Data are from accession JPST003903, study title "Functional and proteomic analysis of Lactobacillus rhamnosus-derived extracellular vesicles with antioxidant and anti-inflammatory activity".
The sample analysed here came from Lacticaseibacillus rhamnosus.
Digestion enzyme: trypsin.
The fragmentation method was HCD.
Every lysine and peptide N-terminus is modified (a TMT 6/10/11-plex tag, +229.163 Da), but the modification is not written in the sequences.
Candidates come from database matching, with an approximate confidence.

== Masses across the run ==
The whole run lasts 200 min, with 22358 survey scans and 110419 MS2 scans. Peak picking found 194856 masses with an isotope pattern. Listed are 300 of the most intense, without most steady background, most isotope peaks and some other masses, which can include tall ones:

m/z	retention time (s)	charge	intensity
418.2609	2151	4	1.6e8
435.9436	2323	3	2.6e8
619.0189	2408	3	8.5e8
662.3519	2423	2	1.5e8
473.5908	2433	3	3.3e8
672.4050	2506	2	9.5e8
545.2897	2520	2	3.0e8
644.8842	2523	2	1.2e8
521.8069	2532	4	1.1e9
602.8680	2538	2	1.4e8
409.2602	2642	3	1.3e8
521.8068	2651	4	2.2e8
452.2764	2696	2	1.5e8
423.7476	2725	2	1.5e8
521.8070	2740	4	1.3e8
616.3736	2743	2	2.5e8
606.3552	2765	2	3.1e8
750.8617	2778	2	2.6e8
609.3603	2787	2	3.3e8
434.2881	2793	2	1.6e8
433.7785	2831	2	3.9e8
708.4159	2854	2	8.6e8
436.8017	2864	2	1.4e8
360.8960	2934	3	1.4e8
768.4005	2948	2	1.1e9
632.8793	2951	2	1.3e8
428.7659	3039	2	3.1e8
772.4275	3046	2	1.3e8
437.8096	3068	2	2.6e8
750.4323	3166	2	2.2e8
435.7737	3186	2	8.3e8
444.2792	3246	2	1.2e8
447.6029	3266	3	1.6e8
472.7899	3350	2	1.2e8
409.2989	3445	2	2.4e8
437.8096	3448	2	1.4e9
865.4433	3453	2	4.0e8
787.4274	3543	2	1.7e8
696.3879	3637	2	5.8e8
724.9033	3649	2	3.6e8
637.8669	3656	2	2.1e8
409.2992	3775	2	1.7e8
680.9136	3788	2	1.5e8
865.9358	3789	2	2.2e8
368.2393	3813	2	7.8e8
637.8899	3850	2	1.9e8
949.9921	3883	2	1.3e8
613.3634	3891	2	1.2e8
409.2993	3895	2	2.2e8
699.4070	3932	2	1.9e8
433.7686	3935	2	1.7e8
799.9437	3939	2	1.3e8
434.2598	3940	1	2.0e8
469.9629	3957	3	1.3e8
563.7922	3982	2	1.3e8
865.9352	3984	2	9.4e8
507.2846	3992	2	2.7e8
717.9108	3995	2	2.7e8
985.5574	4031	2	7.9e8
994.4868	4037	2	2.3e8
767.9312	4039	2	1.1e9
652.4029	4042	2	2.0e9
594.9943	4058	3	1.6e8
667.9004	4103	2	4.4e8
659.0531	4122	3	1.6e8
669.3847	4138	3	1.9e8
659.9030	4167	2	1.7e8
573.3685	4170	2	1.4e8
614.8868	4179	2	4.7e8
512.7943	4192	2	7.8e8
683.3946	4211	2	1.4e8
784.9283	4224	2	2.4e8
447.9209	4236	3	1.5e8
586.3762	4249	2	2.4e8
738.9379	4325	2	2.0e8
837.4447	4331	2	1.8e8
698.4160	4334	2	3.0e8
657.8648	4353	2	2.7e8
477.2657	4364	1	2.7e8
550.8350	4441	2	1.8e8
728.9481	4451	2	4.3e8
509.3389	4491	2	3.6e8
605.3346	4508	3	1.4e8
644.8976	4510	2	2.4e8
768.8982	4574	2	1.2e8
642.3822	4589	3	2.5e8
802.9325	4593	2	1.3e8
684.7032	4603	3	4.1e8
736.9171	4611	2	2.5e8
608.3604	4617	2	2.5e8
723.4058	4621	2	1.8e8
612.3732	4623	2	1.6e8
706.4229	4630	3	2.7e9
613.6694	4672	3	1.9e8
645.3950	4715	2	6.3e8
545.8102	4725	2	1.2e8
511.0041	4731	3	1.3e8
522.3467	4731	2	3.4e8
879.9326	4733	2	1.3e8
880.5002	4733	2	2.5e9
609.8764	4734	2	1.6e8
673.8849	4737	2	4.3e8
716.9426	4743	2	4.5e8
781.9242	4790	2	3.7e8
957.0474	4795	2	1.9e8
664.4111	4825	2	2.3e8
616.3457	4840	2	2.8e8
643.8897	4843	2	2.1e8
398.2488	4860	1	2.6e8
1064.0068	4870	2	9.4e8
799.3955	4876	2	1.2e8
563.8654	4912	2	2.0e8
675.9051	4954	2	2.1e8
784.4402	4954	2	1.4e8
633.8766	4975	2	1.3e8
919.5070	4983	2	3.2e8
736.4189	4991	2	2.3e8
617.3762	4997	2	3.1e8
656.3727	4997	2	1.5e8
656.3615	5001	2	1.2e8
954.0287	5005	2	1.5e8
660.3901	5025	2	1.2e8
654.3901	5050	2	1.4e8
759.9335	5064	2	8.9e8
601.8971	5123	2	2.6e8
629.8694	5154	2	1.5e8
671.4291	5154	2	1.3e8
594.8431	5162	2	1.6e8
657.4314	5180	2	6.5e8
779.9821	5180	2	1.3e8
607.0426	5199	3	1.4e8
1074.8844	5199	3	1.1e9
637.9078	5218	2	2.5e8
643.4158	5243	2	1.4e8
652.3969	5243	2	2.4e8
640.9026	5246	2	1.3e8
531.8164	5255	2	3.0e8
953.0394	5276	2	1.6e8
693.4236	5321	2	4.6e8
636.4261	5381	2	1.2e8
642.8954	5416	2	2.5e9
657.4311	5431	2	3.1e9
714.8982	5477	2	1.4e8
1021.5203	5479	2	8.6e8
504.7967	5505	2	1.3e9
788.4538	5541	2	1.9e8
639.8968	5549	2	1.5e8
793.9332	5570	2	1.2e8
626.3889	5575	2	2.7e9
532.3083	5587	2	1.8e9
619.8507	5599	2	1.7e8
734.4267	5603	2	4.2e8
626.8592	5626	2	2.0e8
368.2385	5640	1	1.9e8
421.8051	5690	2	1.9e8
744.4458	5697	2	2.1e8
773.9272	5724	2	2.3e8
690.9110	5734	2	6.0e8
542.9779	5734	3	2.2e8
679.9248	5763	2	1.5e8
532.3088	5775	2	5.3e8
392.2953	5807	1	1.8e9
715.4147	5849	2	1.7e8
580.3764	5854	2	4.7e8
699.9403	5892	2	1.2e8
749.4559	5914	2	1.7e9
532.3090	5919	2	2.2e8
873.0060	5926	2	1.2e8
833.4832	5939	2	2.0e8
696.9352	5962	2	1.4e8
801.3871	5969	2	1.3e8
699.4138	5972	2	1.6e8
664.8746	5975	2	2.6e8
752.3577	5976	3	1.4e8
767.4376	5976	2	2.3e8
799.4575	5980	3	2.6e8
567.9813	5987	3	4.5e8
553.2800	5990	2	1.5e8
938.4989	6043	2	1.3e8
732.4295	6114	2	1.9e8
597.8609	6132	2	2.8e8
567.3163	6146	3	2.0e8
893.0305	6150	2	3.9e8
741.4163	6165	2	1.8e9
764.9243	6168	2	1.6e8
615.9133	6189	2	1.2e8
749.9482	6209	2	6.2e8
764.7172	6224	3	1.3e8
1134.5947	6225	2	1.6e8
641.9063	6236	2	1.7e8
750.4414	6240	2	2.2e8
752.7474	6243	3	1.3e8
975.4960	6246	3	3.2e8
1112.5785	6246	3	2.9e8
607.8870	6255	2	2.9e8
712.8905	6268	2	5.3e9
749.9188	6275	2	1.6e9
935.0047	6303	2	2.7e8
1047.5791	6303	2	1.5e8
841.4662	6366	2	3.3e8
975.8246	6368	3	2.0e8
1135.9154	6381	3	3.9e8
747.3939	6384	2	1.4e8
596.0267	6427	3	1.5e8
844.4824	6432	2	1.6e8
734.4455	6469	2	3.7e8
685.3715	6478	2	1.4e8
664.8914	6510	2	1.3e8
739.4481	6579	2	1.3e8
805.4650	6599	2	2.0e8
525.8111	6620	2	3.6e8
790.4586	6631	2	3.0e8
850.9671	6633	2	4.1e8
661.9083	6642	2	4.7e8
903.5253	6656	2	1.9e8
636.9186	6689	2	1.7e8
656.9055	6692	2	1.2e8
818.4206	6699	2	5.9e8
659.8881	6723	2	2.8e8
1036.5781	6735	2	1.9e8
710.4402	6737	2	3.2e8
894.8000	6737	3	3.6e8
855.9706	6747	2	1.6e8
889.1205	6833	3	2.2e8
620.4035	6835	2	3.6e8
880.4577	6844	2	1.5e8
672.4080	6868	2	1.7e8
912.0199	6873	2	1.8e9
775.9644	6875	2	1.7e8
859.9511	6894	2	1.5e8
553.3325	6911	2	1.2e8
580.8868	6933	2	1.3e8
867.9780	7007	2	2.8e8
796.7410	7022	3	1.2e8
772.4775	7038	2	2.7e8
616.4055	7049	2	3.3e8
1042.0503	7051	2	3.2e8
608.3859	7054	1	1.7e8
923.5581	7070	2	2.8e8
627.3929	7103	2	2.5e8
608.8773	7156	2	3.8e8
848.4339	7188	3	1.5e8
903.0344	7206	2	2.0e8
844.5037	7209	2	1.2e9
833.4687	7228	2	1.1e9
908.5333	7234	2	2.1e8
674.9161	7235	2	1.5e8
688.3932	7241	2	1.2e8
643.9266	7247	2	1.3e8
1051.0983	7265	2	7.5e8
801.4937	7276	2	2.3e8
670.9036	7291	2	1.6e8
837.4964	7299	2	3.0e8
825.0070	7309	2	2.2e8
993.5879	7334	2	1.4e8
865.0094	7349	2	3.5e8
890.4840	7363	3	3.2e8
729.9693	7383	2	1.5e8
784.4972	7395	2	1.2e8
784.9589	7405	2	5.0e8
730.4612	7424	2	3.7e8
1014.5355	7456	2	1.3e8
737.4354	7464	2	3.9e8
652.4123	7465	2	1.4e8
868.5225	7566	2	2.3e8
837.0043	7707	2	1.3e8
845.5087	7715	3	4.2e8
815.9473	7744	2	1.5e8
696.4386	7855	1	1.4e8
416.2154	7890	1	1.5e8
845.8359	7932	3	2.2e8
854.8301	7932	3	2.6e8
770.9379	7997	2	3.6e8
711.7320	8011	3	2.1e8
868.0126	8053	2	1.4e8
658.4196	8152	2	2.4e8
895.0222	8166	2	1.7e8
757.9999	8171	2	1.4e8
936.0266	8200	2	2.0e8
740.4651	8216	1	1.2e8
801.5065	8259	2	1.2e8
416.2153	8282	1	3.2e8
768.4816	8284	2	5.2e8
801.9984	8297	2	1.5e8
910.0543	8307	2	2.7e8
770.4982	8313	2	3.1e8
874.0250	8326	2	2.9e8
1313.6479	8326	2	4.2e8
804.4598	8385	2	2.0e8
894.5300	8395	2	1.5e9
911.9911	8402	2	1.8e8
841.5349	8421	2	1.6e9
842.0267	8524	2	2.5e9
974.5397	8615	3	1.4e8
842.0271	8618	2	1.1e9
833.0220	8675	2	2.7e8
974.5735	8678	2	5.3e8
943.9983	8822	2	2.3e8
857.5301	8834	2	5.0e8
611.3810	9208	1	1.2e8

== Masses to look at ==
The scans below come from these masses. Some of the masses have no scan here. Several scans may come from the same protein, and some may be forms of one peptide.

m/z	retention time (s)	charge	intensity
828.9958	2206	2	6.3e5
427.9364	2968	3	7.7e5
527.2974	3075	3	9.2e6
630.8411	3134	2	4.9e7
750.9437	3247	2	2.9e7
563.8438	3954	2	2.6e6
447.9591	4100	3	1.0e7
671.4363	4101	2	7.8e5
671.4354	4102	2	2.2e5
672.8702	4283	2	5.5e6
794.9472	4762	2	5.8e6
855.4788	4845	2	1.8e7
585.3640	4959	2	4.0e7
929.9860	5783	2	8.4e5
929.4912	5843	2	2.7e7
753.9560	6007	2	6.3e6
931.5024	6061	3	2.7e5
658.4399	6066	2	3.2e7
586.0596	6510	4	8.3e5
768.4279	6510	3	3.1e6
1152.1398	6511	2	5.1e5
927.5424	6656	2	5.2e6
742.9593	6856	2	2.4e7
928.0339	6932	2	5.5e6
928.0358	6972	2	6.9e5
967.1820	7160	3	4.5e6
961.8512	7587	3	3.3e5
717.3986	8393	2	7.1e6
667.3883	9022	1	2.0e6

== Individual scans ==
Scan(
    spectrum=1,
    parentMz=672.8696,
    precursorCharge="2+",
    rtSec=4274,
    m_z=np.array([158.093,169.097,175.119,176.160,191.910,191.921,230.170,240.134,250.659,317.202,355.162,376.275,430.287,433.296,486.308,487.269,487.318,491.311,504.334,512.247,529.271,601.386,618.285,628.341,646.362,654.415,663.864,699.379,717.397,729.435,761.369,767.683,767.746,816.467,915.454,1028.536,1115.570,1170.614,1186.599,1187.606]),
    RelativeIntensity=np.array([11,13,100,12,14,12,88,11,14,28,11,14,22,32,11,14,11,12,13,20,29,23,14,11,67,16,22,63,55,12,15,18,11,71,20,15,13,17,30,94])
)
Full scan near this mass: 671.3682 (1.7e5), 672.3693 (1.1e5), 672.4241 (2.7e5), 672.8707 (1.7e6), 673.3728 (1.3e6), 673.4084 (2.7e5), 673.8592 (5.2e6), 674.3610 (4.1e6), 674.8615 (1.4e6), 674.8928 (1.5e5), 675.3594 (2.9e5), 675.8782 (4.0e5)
Call: SLTDAVPAADR
Reliability: near certain
Source protein: Cd(2+)-exporting ATPase (cadA, A0AAP8J229)
Ions assigned:
mz,ion
175.119,y1
529.271,y5
628.341,y6
699.379,y7
915.454,y9
1028.536,y10
317.202,b1
430.287,b2
646.362,b4
717.397,b5
816.467,b6
1170.614,b10
158.093,y1-NH3
512.247,y5-NH3
663.864,p-H2O²⁺
169.097,int. PA
240.134,int. PAA
355.162,int. PAAD
230.170,whole tag

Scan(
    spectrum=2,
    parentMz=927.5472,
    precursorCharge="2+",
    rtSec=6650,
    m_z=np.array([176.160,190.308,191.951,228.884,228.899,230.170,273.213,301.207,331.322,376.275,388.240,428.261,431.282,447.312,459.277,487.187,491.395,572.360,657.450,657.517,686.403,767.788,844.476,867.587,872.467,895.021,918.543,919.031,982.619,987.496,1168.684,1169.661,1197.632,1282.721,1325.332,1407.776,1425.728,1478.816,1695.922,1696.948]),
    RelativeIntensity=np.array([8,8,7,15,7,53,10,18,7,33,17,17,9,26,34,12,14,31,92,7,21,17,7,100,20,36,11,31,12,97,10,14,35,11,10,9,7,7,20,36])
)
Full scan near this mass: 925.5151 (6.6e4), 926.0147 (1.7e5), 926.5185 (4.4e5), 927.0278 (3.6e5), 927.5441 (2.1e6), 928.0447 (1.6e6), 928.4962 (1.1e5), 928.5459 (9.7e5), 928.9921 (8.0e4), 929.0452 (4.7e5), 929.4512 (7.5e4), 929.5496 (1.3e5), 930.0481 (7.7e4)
Call: ASAINGEDPLPLAK
Reliability: near certain
Source protein: Lipoprotein (E6L36_04730, A0A508YR86)
Ions assigned:
mz,ion
376.275,y1
447.312,y2
657.450,y4
867.587,y6
982.619,y7
1168.684,y9
1282.721,y10
301.207,b1
388.240,b2
459.277,b3
572.360,b4
686.403,b5
872.467,b7
987.496,b8
1197.632,b10
1407.776,b12
1478.816,b13
273.213,a1
431.282,a3
844.476,a7
918.543,p-H2O²⁺
919.031,p-NH3²⁺
230.170,whole tag

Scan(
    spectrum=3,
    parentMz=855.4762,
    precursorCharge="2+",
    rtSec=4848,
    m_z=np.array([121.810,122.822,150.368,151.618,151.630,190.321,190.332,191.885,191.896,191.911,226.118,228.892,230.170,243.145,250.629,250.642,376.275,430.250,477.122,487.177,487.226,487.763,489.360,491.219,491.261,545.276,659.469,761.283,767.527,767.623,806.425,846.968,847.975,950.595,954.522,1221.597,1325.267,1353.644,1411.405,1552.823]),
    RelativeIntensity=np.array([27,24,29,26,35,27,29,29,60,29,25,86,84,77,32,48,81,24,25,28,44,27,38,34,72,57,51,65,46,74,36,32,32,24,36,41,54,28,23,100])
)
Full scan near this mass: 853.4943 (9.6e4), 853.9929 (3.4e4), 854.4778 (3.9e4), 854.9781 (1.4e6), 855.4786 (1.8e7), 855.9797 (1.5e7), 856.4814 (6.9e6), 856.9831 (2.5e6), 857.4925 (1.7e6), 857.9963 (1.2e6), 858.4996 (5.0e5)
Call: AEDSQYQGIIK
Reliability: near certain
Source protein: Cd(2+)-exporting ATPase (cadA, A0AAP8J229)
Ions assigned:
mz,ion
376.275,y1
489.360,y2
659.469,y4
950.595,y6
430.250,b2
545.276,b3
1221.597,b9
846.968,p-NH3²⁺
230.170,whole tag

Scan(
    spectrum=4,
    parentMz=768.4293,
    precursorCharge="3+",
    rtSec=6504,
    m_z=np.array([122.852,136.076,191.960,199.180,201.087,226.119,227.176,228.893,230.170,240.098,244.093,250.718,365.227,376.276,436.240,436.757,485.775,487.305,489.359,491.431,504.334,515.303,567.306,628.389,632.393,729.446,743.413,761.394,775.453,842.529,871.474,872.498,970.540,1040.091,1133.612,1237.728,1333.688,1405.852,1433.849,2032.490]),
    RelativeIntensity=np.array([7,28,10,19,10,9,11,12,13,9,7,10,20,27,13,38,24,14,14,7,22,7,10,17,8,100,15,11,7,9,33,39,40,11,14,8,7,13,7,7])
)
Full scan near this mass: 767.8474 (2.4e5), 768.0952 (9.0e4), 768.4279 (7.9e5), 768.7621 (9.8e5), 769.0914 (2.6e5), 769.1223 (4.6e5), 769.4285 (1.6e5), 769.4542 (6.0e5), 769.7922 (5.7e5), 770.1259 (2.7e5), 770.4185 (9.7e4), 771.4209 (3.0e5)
Call: EVGIDQVYAEQLPQQK
Reliability: near certain
Source protein: Cd(2+)-exporting ATPase (cadA, A0AAP8J229)
Ions assigned:
mz,ion
376.276,y1
504.334,y2
632.393,y3
729.446,y4
365.227,y4²⁺
842.529,y5
515.303,b3
628.389,b4
743.413,b5
871.474,b6
970.540,b7
1133.612,b8
1333.688,b10
487.305,a3
201.087,int. AE
226.119,int. PQ
244.093,int. DQ
136.076,immonium Y
230.170,whole tag

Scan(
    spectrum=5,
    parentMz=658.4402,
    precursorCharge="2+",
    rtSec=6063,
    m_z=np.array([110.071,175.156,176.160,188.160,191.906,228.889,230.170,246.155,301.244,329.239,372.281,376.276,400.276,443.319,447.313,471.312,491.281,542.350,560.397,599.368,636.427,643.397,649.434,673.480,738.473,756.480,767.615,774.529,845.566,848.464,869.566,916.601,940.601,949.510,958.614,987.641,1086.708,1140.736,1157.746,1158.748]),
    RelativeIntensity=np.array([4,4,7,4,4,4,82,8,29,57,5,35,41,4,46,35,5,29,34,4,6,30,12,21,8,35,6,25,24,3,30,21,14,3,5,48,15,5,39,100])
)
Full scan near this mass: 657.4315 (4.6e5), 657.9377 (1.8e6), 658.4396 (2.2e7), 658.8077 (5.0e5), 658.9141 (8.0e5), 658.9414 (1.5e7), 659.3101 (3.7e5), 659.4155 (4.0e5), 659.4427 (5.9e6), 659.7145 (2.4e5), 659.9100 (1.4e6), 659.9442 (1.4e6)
Call: VAAATLIAK
Reliability: near certain
Source protein: Cd(2+)-exporting ATPase (cadA, A0AAP8J229)
Ions assigned:
mz,ion
376.276,y1
447.313,y2
560.397,y3
673.480,y4
774.529,y5
845.566,y6
916.601,y7
987.641,y8
329.239,b1
400.276,b2
471.312,b3
542.350,b4
643.397,b5
756.480,b6
869.566,b7
940.601,b8
738.473,b6-H2O
301.244,a1
372.281,a2
443.319,a3
649.434,p-H2O²⁺
230.170,whole tag

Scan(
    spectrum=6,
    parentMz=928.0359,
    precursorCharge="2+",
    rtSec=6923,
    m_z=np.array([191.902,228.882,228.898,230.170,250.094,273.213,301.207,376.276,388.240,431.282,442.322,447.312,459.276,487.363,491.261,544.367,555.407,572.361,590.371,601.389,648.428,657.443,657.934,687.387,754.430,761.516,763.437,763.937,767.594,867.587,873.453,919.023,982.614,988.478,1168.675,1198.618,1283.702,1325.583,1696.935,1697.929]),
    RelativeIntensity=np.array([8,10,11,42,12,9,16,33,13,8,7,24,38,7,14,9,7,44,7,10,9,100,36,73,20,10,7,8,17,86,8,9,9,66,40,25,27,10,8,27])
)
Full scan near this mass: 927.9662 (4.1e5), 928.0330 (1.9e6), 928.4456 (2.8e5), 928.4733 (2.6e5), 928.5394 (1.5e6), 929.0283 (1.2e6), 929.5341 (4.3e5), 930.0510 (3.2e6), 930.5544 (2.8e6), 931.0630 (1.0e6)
Relative to scan 2, the neutral mass is about 0.98 Da heavier. Recurring here: that scan's b2, b3, b4, y1, y2, y6, y7 and y9. Shifted by that mass: that scan's b5 to 687.387, b7 to 873.453, b8 to 988.478, b10 to 1198.618, y10 to 1283.702.
Call: ASAIN(deam)GEDPLPLAK
Reliability: near certain
Source protein: Lipoprotein (E6L36_04730, A0A508YR86)
Ions assigned:
mz,ion
376.276,y1
447.312,y2
867.587,y6
982.614,y7
1168.675,y9
1283.702,y10
301.207,b1
388.240,b2
459.276,b3
572.361,b4
687.387,b5
873.453,b7
988.478,b8
1198.618,b10
273.213,a1
431.282,a3
544.367,a4
919.023,p-H2O²⁺
230.170,whole tag

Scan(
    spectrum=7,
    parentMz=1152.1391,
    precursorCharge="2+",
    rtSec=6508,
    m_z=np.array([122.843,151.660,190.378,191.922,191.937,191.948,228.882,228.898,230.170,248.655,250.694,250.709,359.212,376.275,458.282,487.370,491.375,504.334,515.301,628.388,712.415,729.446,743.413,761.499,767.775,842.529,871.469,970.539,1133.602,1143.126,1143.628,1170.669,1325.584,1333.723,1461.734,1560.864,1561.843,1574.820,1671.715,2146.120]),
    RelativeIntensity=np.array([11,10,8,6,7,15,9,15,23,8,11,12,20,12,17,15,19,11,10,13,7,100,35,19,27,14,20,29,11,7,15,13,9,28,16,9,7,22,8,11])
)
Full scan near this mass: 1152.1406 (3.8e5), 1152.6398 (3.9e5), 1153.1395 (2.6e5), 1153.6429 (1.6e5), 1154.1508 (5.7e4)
Same neutral mass as scan 4, at another charge and at about the same time. Recurring here: that scan's b5, b6, b7, b8, y1, y2, y4 and y5.
Call: EVGIDQVYAEQLPQQK
Reliability: near certain
Source protein: Cd(2+)-exporting ATPase (cadA, A0AAP8J229)
Ions assigned:
mz,ion
376.275,y1
504.334,y2
729.446,y4
842.529,y5
1170.669,y8
1333.723,y9
1560.864,y11
359.212,b1
458.282,b2
515.301,b3
628.388,b4
743.413,b5
871.469,b6
970.539,b7
1133.602,b8
1461.734,b11
1574.820,b12
712.415,y4-NH3
1143.126,p-H2O²⁺
1143.628,p-NH3²⁺
230.170,whole tag

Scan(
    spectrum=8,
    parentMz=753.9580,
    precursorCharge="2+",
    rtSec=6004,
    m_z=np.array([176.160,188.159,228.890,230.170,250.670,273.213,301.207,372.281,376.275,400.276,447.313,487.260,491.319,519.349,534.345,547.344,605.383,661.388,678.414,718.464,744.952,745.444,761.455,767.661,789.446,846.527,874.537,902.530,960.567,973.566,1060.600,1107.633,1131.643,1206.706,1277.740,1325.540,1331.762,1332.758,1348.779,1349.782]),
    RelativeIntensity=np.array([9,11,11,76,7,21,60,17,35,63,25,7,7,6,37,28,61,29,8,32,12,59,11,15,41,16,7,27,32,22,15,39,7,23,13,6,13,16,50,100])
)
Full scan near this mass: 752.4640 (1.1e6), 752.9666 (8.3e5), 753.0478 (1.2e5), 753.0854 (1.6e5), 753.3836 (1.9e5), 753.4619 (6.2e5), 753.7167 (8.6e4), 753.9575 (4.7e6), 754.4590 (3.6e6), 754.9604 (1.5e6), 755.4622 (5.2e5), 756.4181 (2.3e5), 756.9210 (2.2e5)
Call: AVFNQIASAK
Reliability: near certain
Source protein: Lipoprotein (E6L36_04730, A0A508YR86)
Ions assigned:
mz,ion
376.275,y1
447.313,y2
534.345,y3
605.383,y4
718.464,y5
846.527,y6
960.567,y7
1107.633,y8
1206.706,y9
301.207,b1
400.276,b2
547.344,b3
661.388,b4
789.446,b5
902.530,b6
973.566,b7
1060.600,b8
1131.643,b9
273.213,a1
372.281,a2
519.349,a3
761.455,a5
874.537,a6
744.952,p-H2O²⁺
745.444,p-NH3²⁺
230.170,whole tag

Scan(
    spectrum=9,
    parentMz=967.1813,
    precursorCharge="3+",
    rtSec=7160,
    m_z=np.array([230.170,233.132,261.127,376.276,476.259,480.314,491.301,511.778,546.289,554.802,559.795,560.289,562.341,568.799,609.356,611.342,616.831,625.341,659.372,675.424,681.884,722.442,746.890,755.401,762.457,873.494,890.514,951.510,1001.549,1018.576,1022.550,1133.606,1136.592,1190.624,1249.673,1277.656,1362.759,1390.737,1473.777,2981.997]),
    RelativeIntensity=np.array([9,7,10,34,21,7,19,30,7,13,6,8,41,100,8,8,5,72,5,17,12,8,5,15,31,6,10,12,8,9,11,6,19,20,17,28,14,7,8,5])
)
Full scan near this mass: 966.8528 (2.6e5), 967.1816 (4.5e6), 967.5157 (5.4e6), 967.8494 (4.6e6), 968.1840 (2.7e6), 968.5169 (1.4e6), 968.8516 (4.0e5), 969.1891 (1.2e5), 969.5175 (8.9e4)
Call: LHELNDANLIM(ox)ISGDQQSIADK
Reliability: near certain
Source protein: Cd(2+)-exporting ATPase (cadA, A0AAP8J229)
Ions assigned:
mz,ion
376.276,y1
491.301,y2
562.341,y3
675.424,y4
762.457,y5
890.514,y6
1018.576,y7
1133.606,y8
1190.624,y9
1277.656,y10
1390.737,y11
480.314,b2
609.356,b3
722.442,b4
951.510,b6
476.259,b6²⁺
1022.550,b7
511.778,b7²⁺
1136.592,b8
568.799,b8²⁺
1249.673,b9
625.341,b9²⁺
1362.759,b10
681.884,b10²⁺
755.401,b11²⁺
873.494,y6-NH3
1001.549,y7-NH3
1473.777,y12-CH4SO
559.795,b8-H2O²⁺
560.289,b8-NH3²⁺
616.831,b9-NH3²⁺
746.890,b11-NH3²⁺
233.132,int. IM(ox)-CO
261.127,int. IM(ox)
230.170,whole tag

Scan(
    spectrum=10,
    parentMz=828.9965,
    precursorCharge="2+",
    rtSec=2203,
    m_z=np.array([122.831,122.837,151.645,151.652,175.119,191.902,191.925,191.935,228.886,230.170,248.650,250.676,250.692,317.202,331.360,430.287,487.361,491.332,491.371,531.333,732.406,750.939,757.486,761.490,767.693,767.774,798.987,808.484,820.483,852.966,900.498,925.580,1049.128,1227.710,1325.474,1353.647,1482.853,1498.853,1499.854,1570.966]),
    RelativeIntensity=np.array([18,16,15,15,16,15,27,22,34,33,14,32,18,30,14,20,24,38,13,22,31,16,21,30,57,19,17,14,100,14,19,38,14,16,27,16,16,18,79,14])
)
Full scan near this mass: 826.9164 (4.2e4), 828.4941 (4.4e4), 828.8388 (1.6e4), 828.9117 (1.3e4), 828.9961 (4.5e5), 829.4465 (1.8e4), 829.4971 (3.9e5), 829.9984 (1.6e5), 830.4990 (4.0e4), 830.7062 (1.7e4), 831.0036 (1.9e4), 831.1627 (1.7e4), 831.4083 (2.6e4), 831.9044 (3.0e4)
Call: SLTSNPAPQKR
Reliability: near certain
Source protein: Small ribosomal subunit protein uS12 (rpsL, A0A0D6U8T5)
Ions assigned:
mz,ion
175.119,y1
757.486,y4
925.580,y6
1227.710,y9
317.202,b1
430.287,b2
531.333,b3
732.406,b5
900.498,b7
1482.853,b10
820.483,p-NH3²⁺
230.170,whole tag

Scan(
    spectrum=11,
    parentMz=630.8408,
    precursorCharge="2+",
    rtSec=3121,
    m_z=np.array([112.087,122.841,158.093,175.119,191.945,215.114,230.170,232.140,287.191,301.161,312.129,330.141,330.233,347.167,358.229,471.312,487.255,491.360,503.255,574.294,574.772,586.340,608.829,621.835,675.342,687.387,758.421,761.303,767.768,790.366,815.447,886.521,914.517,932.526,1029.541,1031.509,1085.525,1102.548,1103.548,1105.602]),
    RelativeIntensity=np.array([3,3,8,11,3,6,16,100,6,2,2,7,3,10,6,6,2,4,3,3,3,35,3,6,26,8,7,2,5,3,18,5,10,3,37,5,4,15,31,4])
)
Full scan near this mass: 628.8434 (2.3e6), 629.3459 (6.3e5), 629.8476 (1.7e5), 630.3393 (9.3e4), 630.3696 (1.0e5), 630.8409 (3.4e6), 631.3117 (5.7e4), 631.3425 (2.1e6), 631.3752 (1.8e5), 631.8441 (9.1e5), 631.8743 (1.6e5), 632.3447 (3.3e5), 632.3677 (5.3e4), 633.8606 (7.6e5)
Call: GALDTAGVDGR
Reliability: near certain
Source protein: Small ribosomal subunit protein uS12 (rpsL, A0A0D6U8T5)
Ions assigned:
mz,ion
175.119,y1
232.140,y2
347.167,y3
503.255,y5
574.294,y6
675.342,y7
790.366,y8
287.191,b1
358.229,b2
471.312,b3
586.340,b4
687.387,b5
758.421,b6
815.447,b7
914.517,b8
1029.541,b9
158.093,y1-NH3
215.114,y2-NH3
330.141,y3-NH3
330.233,a2
886.521,a8
621.835,p-H2O²⁺
112.087,immonium R-NH3
230.170,whole tag

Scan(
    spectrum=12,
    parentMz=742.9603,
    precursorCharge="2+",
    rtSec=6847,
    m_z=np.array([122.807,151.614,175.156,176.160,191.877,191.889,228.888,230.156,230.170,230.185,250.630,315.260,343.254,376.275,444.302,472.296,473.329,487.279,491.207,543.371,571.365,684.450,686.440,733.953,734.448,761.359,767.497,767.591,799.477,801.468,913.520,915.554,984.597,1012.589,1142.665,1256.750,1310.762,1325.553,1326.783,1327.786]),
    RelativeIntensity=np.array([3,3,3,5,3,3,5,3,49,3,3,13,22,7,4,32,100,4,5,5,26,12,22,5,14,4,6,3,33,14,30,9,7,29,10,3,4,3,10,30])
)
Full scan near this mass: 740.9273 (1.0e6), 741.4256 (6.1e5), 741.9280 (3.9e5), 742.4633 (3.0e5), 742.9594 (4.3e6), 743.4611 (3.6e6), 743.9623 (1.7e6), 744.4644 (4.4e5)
Call: IEVLDNVPK
Reliability: near certain
Source protein: Cd(2+)-exporting ATPase (cadA, A0AAP8J229)
Ions assigned:
mz,ion
376.275,y1
473.329,y2
686.440,y4
801.468,y5
1142.665,y8
343.254,b1
472.296,b2
571.365,b3
684.450,b4
799.477,b5
913.520,b6
1012.589,b7
315.260,a1
444.302,a2
543.371,a3
984.597,a7
733.953,p-H2O²⁺
734.448,p-NH3²⁺
230.170,whole tag

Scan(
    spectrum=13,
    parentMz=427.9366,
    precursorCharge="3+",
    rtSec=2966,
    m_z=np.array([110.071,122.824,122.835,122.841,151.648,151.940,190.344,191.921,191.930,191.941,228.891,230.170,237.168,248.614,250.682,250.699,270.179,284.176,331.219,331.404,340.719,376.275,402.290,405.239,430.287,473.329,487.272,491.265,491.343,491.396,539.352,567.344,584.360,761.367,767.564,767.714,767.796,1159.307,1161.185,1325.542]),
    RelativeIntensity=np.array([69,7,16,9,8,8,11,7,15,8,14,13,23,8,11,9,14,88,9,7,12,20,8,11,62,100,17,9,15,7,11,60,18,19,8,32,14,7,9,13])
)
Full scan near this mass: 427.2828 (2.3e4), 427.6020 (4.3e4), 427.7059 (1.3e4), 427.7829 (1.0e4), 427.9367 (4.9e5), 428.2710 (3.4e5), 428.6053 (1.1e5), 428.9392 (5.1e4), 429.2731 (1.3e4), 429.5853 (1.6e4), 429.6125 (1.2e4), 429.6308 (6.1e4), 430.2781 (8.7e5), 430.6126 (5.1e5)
Call: TVHLEPK
Reliability: near certain
Source protein: Uridine kinase (udk, A0A508Z1Q7)
Ions assigned:
mz,ion
376.275,y1
473.329,y2
237.168,y2²⁺
331.219,b1
430.287,b2
567.344,b3
284.176,b3²⁺
340.719,b4²⁺
405.239,b5²⁺
584.360,y3-H2O
402.290,a2
539.352,a3
110.071,immonium H
230.170,whole tag

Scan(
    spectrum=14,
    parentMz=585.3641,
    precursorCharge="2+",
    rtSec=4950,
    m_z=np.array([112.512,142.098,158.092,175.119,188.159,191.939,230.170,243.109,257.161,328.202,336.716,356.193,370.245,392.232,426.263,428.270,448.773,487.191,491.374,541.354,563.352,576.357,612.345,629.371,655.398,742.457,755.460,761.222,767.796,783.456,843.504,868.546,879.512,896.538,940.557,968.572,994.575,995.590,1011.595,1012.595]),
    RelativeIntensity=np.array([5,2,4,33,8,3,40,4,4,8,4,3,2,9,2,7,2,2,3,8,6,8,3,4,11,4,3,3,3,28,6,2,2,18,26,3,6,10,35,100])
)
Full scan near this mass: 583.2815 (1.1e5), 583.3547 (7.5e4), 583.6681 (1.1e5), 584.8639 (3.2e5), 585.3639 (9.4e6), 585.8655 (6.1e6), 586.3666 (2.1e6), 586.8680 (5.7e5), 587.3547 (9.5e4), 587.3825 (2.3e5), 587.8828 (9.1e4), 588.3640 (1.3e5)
Call: PTINQLVR
Reliability: near certain
Source protein: Small ribosomal subunit protein uS12 (rpsL, A0A0D6U8T5)
Ions assigned:
mz,ion
175.119,y1
629.371,y5
742.457,y6
843.504,y7
428.270,b2
541.354,b3
655.398,b4
783.456,b5
896.538,b6
158.092,y1-NH3
257.161,y2-NH3
370.245,y3-NH3
612.345,y5-NH3
879.512,b6-NH3
755.460,a5
868.546,a6
576.357,p-H2O²⁺
356.193,int. INQ
230.170,whole tag

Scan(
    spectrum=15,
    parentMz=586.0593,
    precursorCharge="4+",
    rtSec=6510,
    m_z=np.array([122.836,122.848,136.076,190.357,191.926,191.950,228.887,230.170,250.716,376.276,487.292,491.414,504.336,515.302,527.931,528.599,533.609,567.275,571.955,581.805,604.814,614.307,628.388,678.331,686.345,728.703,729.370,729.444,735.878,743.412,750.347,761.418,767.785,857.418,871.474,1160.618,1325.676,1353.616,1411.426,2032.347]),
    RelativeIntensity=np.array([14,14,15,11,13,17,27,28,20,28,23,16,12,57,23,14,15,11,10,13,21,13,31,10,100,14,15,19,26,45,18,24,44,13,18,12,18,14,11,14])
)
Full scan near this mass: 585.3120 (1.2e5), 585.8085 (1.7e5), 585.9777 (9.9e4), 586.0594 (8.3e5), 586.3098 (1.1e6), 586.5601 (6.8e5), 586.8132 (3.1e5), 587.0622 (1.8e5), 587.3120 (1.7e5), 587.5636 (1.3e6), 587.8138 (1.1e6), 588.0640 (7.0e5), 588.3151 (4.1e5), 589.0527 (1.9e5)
Compared with scan 4, the neutral mass is about 37.94 Da heavier. Recurring here: scan 4's b3, b4, b5, b6, y1, y2 and y4.
Call: EVGIDQVYAEQLPQQK plus a calcium ion in place of two protons (+37.947 Da), site not determined
Reliability: very likely
Source protein: Cd(2+)-exporting ATPase (cadA, A0AAP8J229)
Ions assigned:
mz,ion
376.276,y1
504.336,y2
729.444,y4
604.814,y8²⁺
686.345,y9²⁺
735.878,y10²⁺
857.418,y12²⁺
515.302,b3
628.388,b4
743.412,b5
871.474,b6
1353.616,b10-H2O
581.805,p-NH3⁴⁺
136.076,immonium Y
230.170,whole tag

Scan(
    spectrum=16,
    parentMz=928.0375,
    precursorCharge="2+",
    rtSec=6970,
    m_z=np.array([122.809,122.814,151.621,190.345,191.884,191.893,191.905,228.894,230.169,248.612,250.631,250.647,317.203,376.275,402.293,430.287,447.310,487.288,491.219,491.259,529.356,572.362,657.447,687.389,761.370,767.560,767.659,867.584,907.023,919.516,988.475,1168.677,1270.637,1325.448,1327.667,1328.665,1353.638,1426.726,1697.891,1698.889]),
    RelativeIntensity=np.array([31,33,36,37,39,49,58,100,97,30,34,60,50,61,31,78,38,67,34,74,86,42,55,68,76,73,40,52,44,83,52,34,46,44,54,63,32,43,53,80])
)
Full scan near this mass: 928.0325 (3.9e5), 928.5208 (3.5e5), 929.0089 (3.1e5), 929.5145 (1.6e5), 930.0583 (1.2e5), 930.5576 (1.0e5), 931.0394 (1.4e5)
The same precursor as scan 6. Recurring here: that scan's b4, b5, b8, y1, y2, y6 and y9.
Call: ASAIN(deam)GEDPLPLAK
Reliability: likely
Source protein: Lipoprotein (E6L36_04730, A0A508YR86), if the peptide is right
Ions assigned:
mz,ion
376.275,y1
447.310,y2
657.447,y4
867.584,y6
1168.677,y9
572.362,b4
687.389,b5
988.475,b8
430.287,y2-NH3
919.516,p-NH3²⁺
230.169,whole tag

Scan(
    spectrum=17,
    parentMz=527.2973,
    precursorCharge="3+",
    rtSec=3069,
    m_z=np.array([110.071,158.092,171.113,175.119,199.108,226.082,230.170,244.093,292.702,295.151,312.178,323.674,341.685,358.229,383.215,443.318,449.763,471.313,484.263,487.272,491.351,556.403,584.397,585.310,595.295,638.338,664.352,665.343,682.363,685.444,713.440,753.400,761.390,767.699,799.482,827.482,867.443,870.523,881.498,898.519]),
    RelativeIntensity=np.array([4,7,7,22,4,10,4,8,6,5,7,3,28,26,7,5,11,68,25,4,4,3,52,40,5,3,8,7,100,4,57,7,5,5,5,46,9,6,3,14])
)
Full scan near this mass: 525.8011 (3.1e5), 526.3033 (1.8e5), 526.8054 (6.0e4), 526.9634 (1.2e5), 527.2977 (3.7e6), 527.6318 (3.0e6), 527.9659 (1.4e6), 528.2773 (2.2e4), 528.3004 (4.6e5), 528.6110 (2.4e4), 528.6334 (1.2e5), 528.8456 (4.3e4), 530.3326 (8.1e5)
Call: QLLENAPTTAHR
Reliability: near certain
Source protein: Cd(2+)-exporting ATPase (cadA, A0AAP8J229)
Ions assigned:
mz,ion
175.119,y1
312.178,y2
383.215,y3
484.263,y4
585.310,y5
682.363,y6
341.685,y6²⁺
753.400,y7
867.443,y8
358.229,b1
471.313,b2
584.397,b3
713.440,b4
827.482,b5
898.519,b6
158.092,y1-NH3
295.151,y2-NH3
664.352,y6-H2O
881.498,b6-NH3
443.318,a2
556.403,a3
685.444,a4
799.482,a5
870.523,a6
171.113,int. PT-CO
199.108,int. PT
226.082,int. EN-H2O
244.093,int. EN
110.071,immonium H
230.170,whole tag

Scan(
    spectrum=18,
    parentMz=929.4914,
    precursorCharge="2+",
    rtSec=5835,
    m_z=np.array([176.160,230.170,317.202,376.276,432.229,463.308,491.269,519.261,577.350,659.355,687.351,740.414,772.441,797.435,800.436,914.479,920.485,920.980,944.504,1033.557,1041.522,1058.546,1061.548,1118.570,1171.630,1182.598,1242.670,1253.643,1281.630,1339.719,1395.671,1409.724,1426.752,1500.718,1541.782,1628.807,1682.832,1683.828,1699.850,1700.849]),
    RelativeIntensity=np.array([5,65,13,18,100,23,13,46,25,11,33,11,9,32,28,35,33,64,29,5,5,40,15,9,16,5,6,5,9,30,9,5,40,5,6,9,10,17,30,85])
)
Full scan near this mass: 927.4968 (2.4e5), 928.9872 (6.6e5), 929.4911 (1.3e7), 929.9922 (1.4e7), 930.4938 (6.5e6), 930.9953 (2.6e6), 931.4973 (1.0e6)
Call: SDSPALNFGYNSK
Reliability: near certain
Source protein: Small ribosomal subunit protein uS12 (rpsL, A0A0D6U8T5)
Ions assigned:
mz,ion
376.276,y1
463.308,y2
577.350,y3
740.414,y4
797.435,y5
944.504,y6
1058.546,y7
1171.630,y8
1242.670,y9
1339.719,y10
1426.752,y11
1541.782,y12
317.202,b1
432.229,b2
519.261,b3
687.351,b5
800.436,b6
914.479,b7
1061.548,b8
1118.570,b9
1281.630,b10
1395.671,b11
1041.522,y7-NH3
1409.724,y11-NH3
491.269,a3
659.355,a5
772.441,a6
1033.557,a8
1253.643,a10
920.485,p-H2O²⁺
920.980,p-NH3²⁺
230.170,whole tag

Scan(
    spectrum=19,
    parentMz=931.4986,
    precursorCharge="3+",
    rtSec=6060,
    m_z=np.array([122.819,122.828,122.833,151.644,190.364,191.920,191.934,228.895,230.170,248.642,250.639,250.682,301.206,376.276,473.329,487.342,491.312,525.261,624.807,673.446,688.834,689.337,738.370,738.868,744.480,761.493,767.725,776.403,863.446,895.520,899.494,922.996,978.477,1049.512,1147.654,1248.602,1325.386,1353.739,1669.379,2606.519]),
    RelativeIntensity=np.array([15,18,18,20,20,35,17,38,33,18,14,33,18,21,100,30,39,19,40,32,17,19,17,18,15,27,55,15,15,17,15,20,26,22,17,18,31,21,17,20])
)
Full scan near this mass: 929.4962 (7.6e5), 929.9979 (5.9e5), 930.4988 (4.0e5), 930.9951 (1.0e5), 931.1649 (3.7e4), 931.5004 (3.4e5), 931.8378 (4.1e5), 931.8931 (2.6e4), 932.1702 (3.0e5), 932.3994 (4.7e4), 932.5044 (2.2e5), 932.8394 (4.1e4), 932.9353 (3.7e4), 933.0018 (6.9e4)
Call: TYPNASDAQAQVAVSQSTASLPK
Reliability: very likely
Source protein: Lipoprotein (E6L36_04730, A0A508YR86)
Ions assigned:
mz,ion
376.276,y1
473.329,y2
673.446,y4
744.480,y5
1147.654,y9
863.446,b6
978.477,b7
1049.512,b8
1248.602,b10
899.494,y16-NH3²⁺
230.170,whole tag

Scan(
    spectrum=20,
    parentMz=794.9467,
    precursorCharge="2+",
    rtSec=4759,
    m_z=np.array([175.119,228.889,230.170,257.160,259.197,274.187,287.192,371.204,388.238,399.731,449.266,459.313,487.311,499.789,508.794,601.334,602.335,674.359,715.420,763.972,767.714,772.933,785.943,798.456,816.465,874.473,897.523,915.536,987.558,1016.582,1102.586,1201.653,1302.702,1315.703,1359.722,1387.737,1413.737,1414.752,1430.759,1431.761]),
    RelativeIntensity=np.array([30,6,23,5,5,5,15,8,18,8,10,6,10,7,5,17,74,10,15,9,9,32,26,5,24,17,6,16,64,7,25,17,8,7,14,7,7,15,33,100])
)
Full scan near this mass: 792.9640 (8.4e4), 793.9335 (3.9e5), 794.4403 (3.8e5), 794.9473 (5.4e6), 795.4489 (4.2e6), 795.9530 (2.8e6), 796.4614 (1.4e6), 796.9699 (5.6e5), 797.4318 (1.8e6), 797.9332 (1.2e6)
Call: GTVDLTVTNANVR
Reliability: near certain
Source protein: Lipoprotein (E6L36_04730, A0A508YR86)
Ions assigned:
mz,ion
175.119,y1
274.187,y2
674.359,y6
874.473,y8
987.558,y9
1102.586,y10
601.334,y11²⁺
1302.702,y12
287.192,b1
388.238,b2
487.311,b3
602.335,b4
715.420,b5
816.465,b6
915.536,b7
1016.582,b8
1201.653,b10
1315.703,b11
257.160,y2-NH3
371.204,y3-NH3
798.456,b6-H2O
897.523,b7-H2O
259.197,a1
459.313,a3
785.943,p-H2O²⁺
230.170,whole tag

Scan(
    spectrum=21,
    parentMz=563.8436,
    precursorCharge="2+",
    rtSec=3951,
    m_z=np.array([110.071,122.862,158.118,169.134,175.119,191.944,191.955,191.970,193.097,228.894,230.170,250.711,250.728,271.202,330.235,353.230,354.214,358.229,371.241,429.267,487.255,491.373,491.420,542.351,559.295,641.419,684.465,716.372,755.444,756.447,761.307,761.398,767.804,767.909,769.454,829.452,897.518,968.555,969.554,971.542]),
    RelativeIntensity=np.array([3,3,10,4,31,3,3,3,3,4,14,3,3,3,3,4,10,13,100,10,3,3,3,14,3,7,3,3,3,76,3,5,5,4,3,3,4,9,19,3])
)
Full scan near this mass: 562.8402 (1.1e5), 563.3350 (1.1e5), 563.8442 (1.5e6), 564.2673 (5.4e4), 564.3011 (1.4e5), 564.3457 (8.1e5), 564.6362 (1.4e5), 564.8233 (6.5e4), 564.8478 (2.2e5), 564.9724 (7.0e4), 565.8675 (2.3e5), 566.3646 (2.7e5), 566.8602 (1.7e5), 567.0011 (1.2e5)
Call: QALVDPVR
Reliability: likely
Source protein: Cd(2+)-exporting ATPase (cadA, A0AAP8J229), if the peptide is right
Ions assigned:
mz,ion
175.119,y1
371.241,y3
769.454,y7
358.229,b1
429.267,b2
542.351,b3
641.419,b4
756.447,b5
353.230,y3-H2O
354.214,y3-NH3
330.235,a1
230.170,whole tag

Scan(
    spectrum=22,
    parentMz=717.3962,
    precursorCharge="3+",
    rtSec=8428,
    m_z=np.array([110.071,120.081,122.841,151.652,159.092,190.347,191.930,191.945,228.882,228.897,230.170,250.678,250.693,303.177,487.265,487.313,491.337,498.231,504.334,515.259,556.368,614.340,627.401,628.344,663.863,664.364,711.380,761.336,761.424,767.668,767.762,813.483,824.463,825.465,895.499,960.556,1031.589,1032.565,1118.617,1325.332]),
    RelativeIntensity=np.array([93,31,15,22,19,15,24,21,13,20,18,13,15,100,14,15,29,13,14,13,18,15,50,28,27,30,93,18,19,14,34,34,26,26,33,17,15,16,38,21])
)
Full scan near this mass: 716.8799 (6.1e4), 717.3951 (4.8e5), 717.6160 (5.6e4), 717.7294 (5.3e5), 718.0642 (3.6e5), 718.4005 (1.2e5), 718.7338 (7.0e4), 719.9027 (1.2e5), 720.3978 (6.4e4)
Call: QVVAWFASHALPVPDQR
Reliability: near certain
Source protein: Lipoprotein (E6L36_04730, A0A508YR86)
Ions assigned:
mz,ion
303.177,y2
515.259,y4
711.380,y6
824.463,y7
895.499,y8
1032.565,y9
556.368,b3
627.401,b4
813.483,b5
960.556,b6
1031.589,b7
1118.617,b8
628.344,b9²⁺
663.863,b10²⁺
498.231,y4-NH3
110.071,immonium H
120.081,immonium F
159.092,immonium W
230.170,whole tag
664.364,b10²⁺ isotope
825.465,y7 isotope

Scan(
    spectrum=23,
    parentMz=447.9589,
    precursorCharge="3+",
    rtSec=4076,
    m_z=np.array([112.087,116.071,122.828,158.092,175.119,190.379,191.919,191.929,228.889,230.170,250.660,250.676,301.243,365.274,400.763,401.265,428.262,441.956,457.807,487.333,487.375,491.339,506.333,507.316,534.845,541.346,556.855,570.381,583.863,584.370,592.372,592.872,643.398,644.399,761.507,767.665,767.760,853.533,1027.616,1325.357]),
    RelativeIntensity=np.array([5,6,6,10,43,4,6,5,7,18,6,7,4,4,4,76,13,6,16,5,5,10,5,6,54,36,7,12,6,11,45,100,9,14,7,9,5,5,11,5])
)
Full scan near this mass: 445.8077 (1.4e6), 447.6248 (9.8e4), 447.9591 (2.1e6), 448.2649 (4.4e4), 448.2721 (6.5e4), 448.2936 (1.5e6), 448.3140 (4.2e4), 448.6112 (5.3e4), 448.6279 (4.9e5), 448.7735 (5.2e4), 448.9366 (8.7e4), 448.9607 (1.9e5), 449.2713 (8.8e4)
Call: VKDLPGVR
Reliability: near certain
Source protein: Small ribosomal subunit protein uS12 (rpsL, A0A0D6U8T5)
Ions assigned:
mz,ion
175.119,y1
428.262,y4
541.346,y5
507.316,y7²⁺
401.265,b3²⁺
457.807,b4²⁺
506.333,b5²⁺
534.845,b6²⁺
158.092,y1-NH3
301.243,a1
441.956,p-H2O³⁺
112.087,immonium R-NH3
230.170,whole tag

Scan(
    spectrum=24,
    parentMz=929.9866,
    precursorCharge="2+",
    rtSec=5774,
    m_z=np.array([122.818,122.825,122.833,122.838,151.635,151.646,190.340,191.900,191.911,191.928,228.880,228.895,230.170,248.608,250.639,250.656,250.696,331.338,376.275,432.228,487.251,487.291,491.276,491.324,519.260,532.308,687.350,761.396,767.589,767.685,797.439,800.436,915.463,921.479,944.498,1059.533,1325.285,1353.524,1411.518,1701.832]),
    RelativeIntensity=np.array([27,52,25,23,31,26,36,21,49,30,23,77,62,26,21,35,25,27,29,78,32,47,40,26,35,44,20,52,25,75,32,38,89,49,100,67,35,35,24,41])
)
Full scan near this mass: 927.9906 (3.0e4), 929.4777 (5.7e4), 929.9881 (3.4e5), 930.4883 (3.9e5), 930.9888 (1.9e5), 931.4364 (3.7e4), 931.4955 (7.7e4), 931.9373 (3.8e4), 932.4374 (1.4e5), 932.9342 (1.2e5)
Compared with scan 18, the neutral mass is about 0.99 Da heavier. The peaks in common include scan 18's b2, b3, b5, b6, y1, y5 and y6. Moved by the same mass: scan 18's b7 to 915.463, y7 to 1059.533.
Call: SDSPALN(deam)FGYNSK
Reliability: near certain
Source protein: Small ribosomal subunit protein uS12 (rpsL, A0A0D6U8T5)
Ions assigned:
mz,ion
376.275,y1
797.439,y5
944.498,y6
1059.533,y7
432.228,b2
519.260,b3
687.350,b5
800.436,b6
915.463,b7
921.479,p-NH3²⁺
230.170,whole tag

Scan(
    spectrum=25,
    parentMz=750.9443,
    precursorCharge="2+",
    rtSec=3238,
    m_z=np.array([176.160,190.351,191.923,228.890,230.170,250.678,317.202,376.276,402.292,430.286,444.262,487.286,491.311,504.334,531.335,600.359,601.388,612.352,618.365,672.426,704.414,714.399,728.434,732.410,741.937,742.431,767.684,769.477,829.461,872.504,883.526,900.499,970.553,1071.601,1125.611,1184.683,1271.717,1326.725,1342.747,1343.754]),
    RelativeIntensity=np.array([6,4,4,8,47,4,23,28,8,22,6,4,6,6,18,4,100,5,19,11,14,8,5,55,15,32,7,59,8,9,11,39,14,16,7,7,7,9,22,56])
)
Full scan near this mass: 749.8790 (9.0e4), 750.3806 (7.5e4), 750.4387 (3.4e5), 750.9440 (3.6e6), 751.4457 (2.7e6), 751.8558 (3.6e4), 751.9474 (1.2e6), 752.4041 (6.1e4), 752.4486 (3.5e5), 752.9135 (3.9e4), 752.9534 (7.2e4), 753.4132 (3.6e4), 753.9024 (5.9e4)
Compared with scan 10, the neutral mass is about 156.10 Da lighter. Shared peaks include scan 10's b1, b2, b3, b5 and b7. Moved by the same mass: scan 10's y4 to 601.388 (y3 here), y6 to 769.477 (y5 here), y9 to 1071.601 (y8 here).
Call: SLTSNPAPQK
Reliability: near certain
Source protein: Small ribosomal subunit protein uS12 (rpsL, A0A0D6U8T5)
Ions assigned:
mz,ion
376.276,y1
504.334,y2
601.388,y3
672.426,y4
769.477,y5
883.526,y6
970.553,y7
1071.601,y8
1184.683,y9
317.202,b1
430.286,b2
531.335,b3
618.365,b4
732.410,b5
829.461,b6
900.499,b7
1125.611,b9
600.359,b4-H2O
714.399,b5-H2O
402.292,a2
704.414,a5
872.504,a7
741.937,p-H2O²⁺
742.431,p-NH3²⁺
230.170,whole tag

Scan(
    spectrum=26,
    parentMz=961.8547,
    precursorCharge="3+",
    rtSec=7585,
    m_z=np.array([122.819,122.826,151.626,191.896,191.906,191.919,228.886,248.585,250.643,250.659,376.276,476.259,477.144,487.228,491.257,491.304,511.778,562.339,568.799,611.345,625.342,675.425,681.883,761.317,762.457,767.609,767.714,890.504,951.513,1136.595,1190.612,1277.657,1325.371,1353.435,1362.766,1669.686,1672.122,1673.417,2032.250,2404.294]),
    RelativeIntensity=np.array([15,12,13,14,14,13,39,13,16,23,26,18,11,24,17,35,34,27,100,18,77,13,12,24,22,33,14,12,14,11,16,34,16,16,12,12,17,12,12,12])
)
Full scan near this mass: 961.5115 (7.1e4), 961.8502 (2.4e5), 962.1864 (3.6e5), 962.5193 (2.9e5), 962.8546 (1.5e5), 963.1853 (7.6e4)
Relative to scan 9, the neutral mass is about 15.98 Da lighter. Shared peaks include that scan's b10²⁺, y1, y2, y3, y4, y5, y9 and y10.
Call: LHELNDANLIMISGDQQSIADK
Reliability: near certain
Source protein: Cd(2+)-exporting ATPase (cadA, A0AAP8J229)
Ions assigned:
mz,ion
376.276,y1
491.304,y2
562.339,y3
675.425,y4
762.457,y5
1190.612,y9
1277.657,y10
951.513,b6
476.259,b6²⁺
511.778,b7²⁺
1136.595,b8
568.799,b8²⁺
625.342,b9²⁺
1362.766,b10
681.883,b10²⁺

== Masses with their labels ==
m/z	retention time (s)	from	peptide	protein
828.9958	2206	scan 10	SLTSNPAPQKR	rpsL
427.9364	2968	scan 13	TVHLEPK	udk
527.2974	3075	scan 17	QLLENAPTTAHR	cadA
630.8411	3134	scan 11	GALDTAGVDGR	rpsL
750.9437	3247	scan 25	SLTSNPAPQK	rpsL
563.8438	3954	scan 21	QALVDPVR (uncertain)	cadA, if the peptide is right
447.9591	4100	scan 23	VKDLPGVR	rpsL
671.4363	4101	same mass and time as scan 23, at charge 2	VKDLPGVR	rpsL
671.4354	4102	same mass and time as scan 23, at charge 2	VKDLPGVR	rpsL
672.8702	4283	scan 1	SLTDAVPAADR	cadA
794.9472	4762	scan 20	GTVDLTVTNANVR	Lipoprotein (A0A508YR86)
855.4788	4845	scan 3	AEDSQYQGIIK	cadA
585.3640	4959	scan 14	PTINQLVR	rpsL
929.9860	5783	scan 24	SDSPALN(deam)FGYNSK	rpsL
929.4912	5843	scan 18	SDSPALNFGYNSK	rpsL
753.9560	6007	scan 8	AVFNQIASAK	Lipoprotein (A0A508YR86)
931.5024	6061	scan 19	TYPNASDAQAQVAVSQSTASLPK	Lipoprotein (A0A508YR86)
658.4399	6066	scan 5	VAAATLIAK	cadA
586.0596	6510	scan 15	EVGIDQVYAEQLPQQK with a calcium ion in place of two protons (+37.947 Da) (unlocalised)	cadA
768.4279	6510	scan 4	EVGIDQVYAEQLPQQK	cadA
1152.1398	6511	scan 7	EVGIDQVYAEQLPQQK	cadA
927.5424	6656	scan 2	ASAINGEDPLPLAK	Lipoprotein (A0A508YR86)
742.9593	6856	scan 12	IEVLDNVPK	cadA
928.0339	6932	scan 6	ASAIN(deam)GEDPLPLAK	Lipoprotein (A0A508YR86)
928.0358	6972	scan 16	ASAIN(deam)GEDPLPLAK (uncertain)	Lipoprotein (A0A508YR86), if the peptide is right
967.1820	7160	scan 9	LHELNDANLIM(ox)ISGDQQSIADK	cadA
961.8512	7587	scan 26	LHELNDANLIMISGDQQSIADK	cadA
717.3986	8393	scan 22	QVVAWFASHALPVPDQR	Lipoprotein (A0A508YR86)
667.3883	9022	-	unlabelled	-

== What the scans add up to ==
- Scans 1, 3, 4, 5, 7, 9, 12, 15, 17 and 26: 7 peptides of Cd(2+)-exporting ATPase (cadA, A0AAP8J229). These scans cover residues 107-118, 198-208, 348-358, 429-450, 454-478 and 529-537 of its 608 residues. Scan 21 may belong here too.
- Scans 2, 6, 8, 19, 20 and 22: 5 peptides of Lipoprotein (E6L36_04730, A0A508YR86). These scans cover residues 91-100, 155-177 and 210-253 of its 284 residues. Scan 16 may belong here too.
- Scans 10, 11, 14, 18, 23, 24 and 25: 6 peptides of Small ribosomal subunit protein uS12 (rpsL, A0A0D6U8T5). These scans cover residues 2-9, 19-31, 34-44, 100-107 and 113-123 of its 138 residues.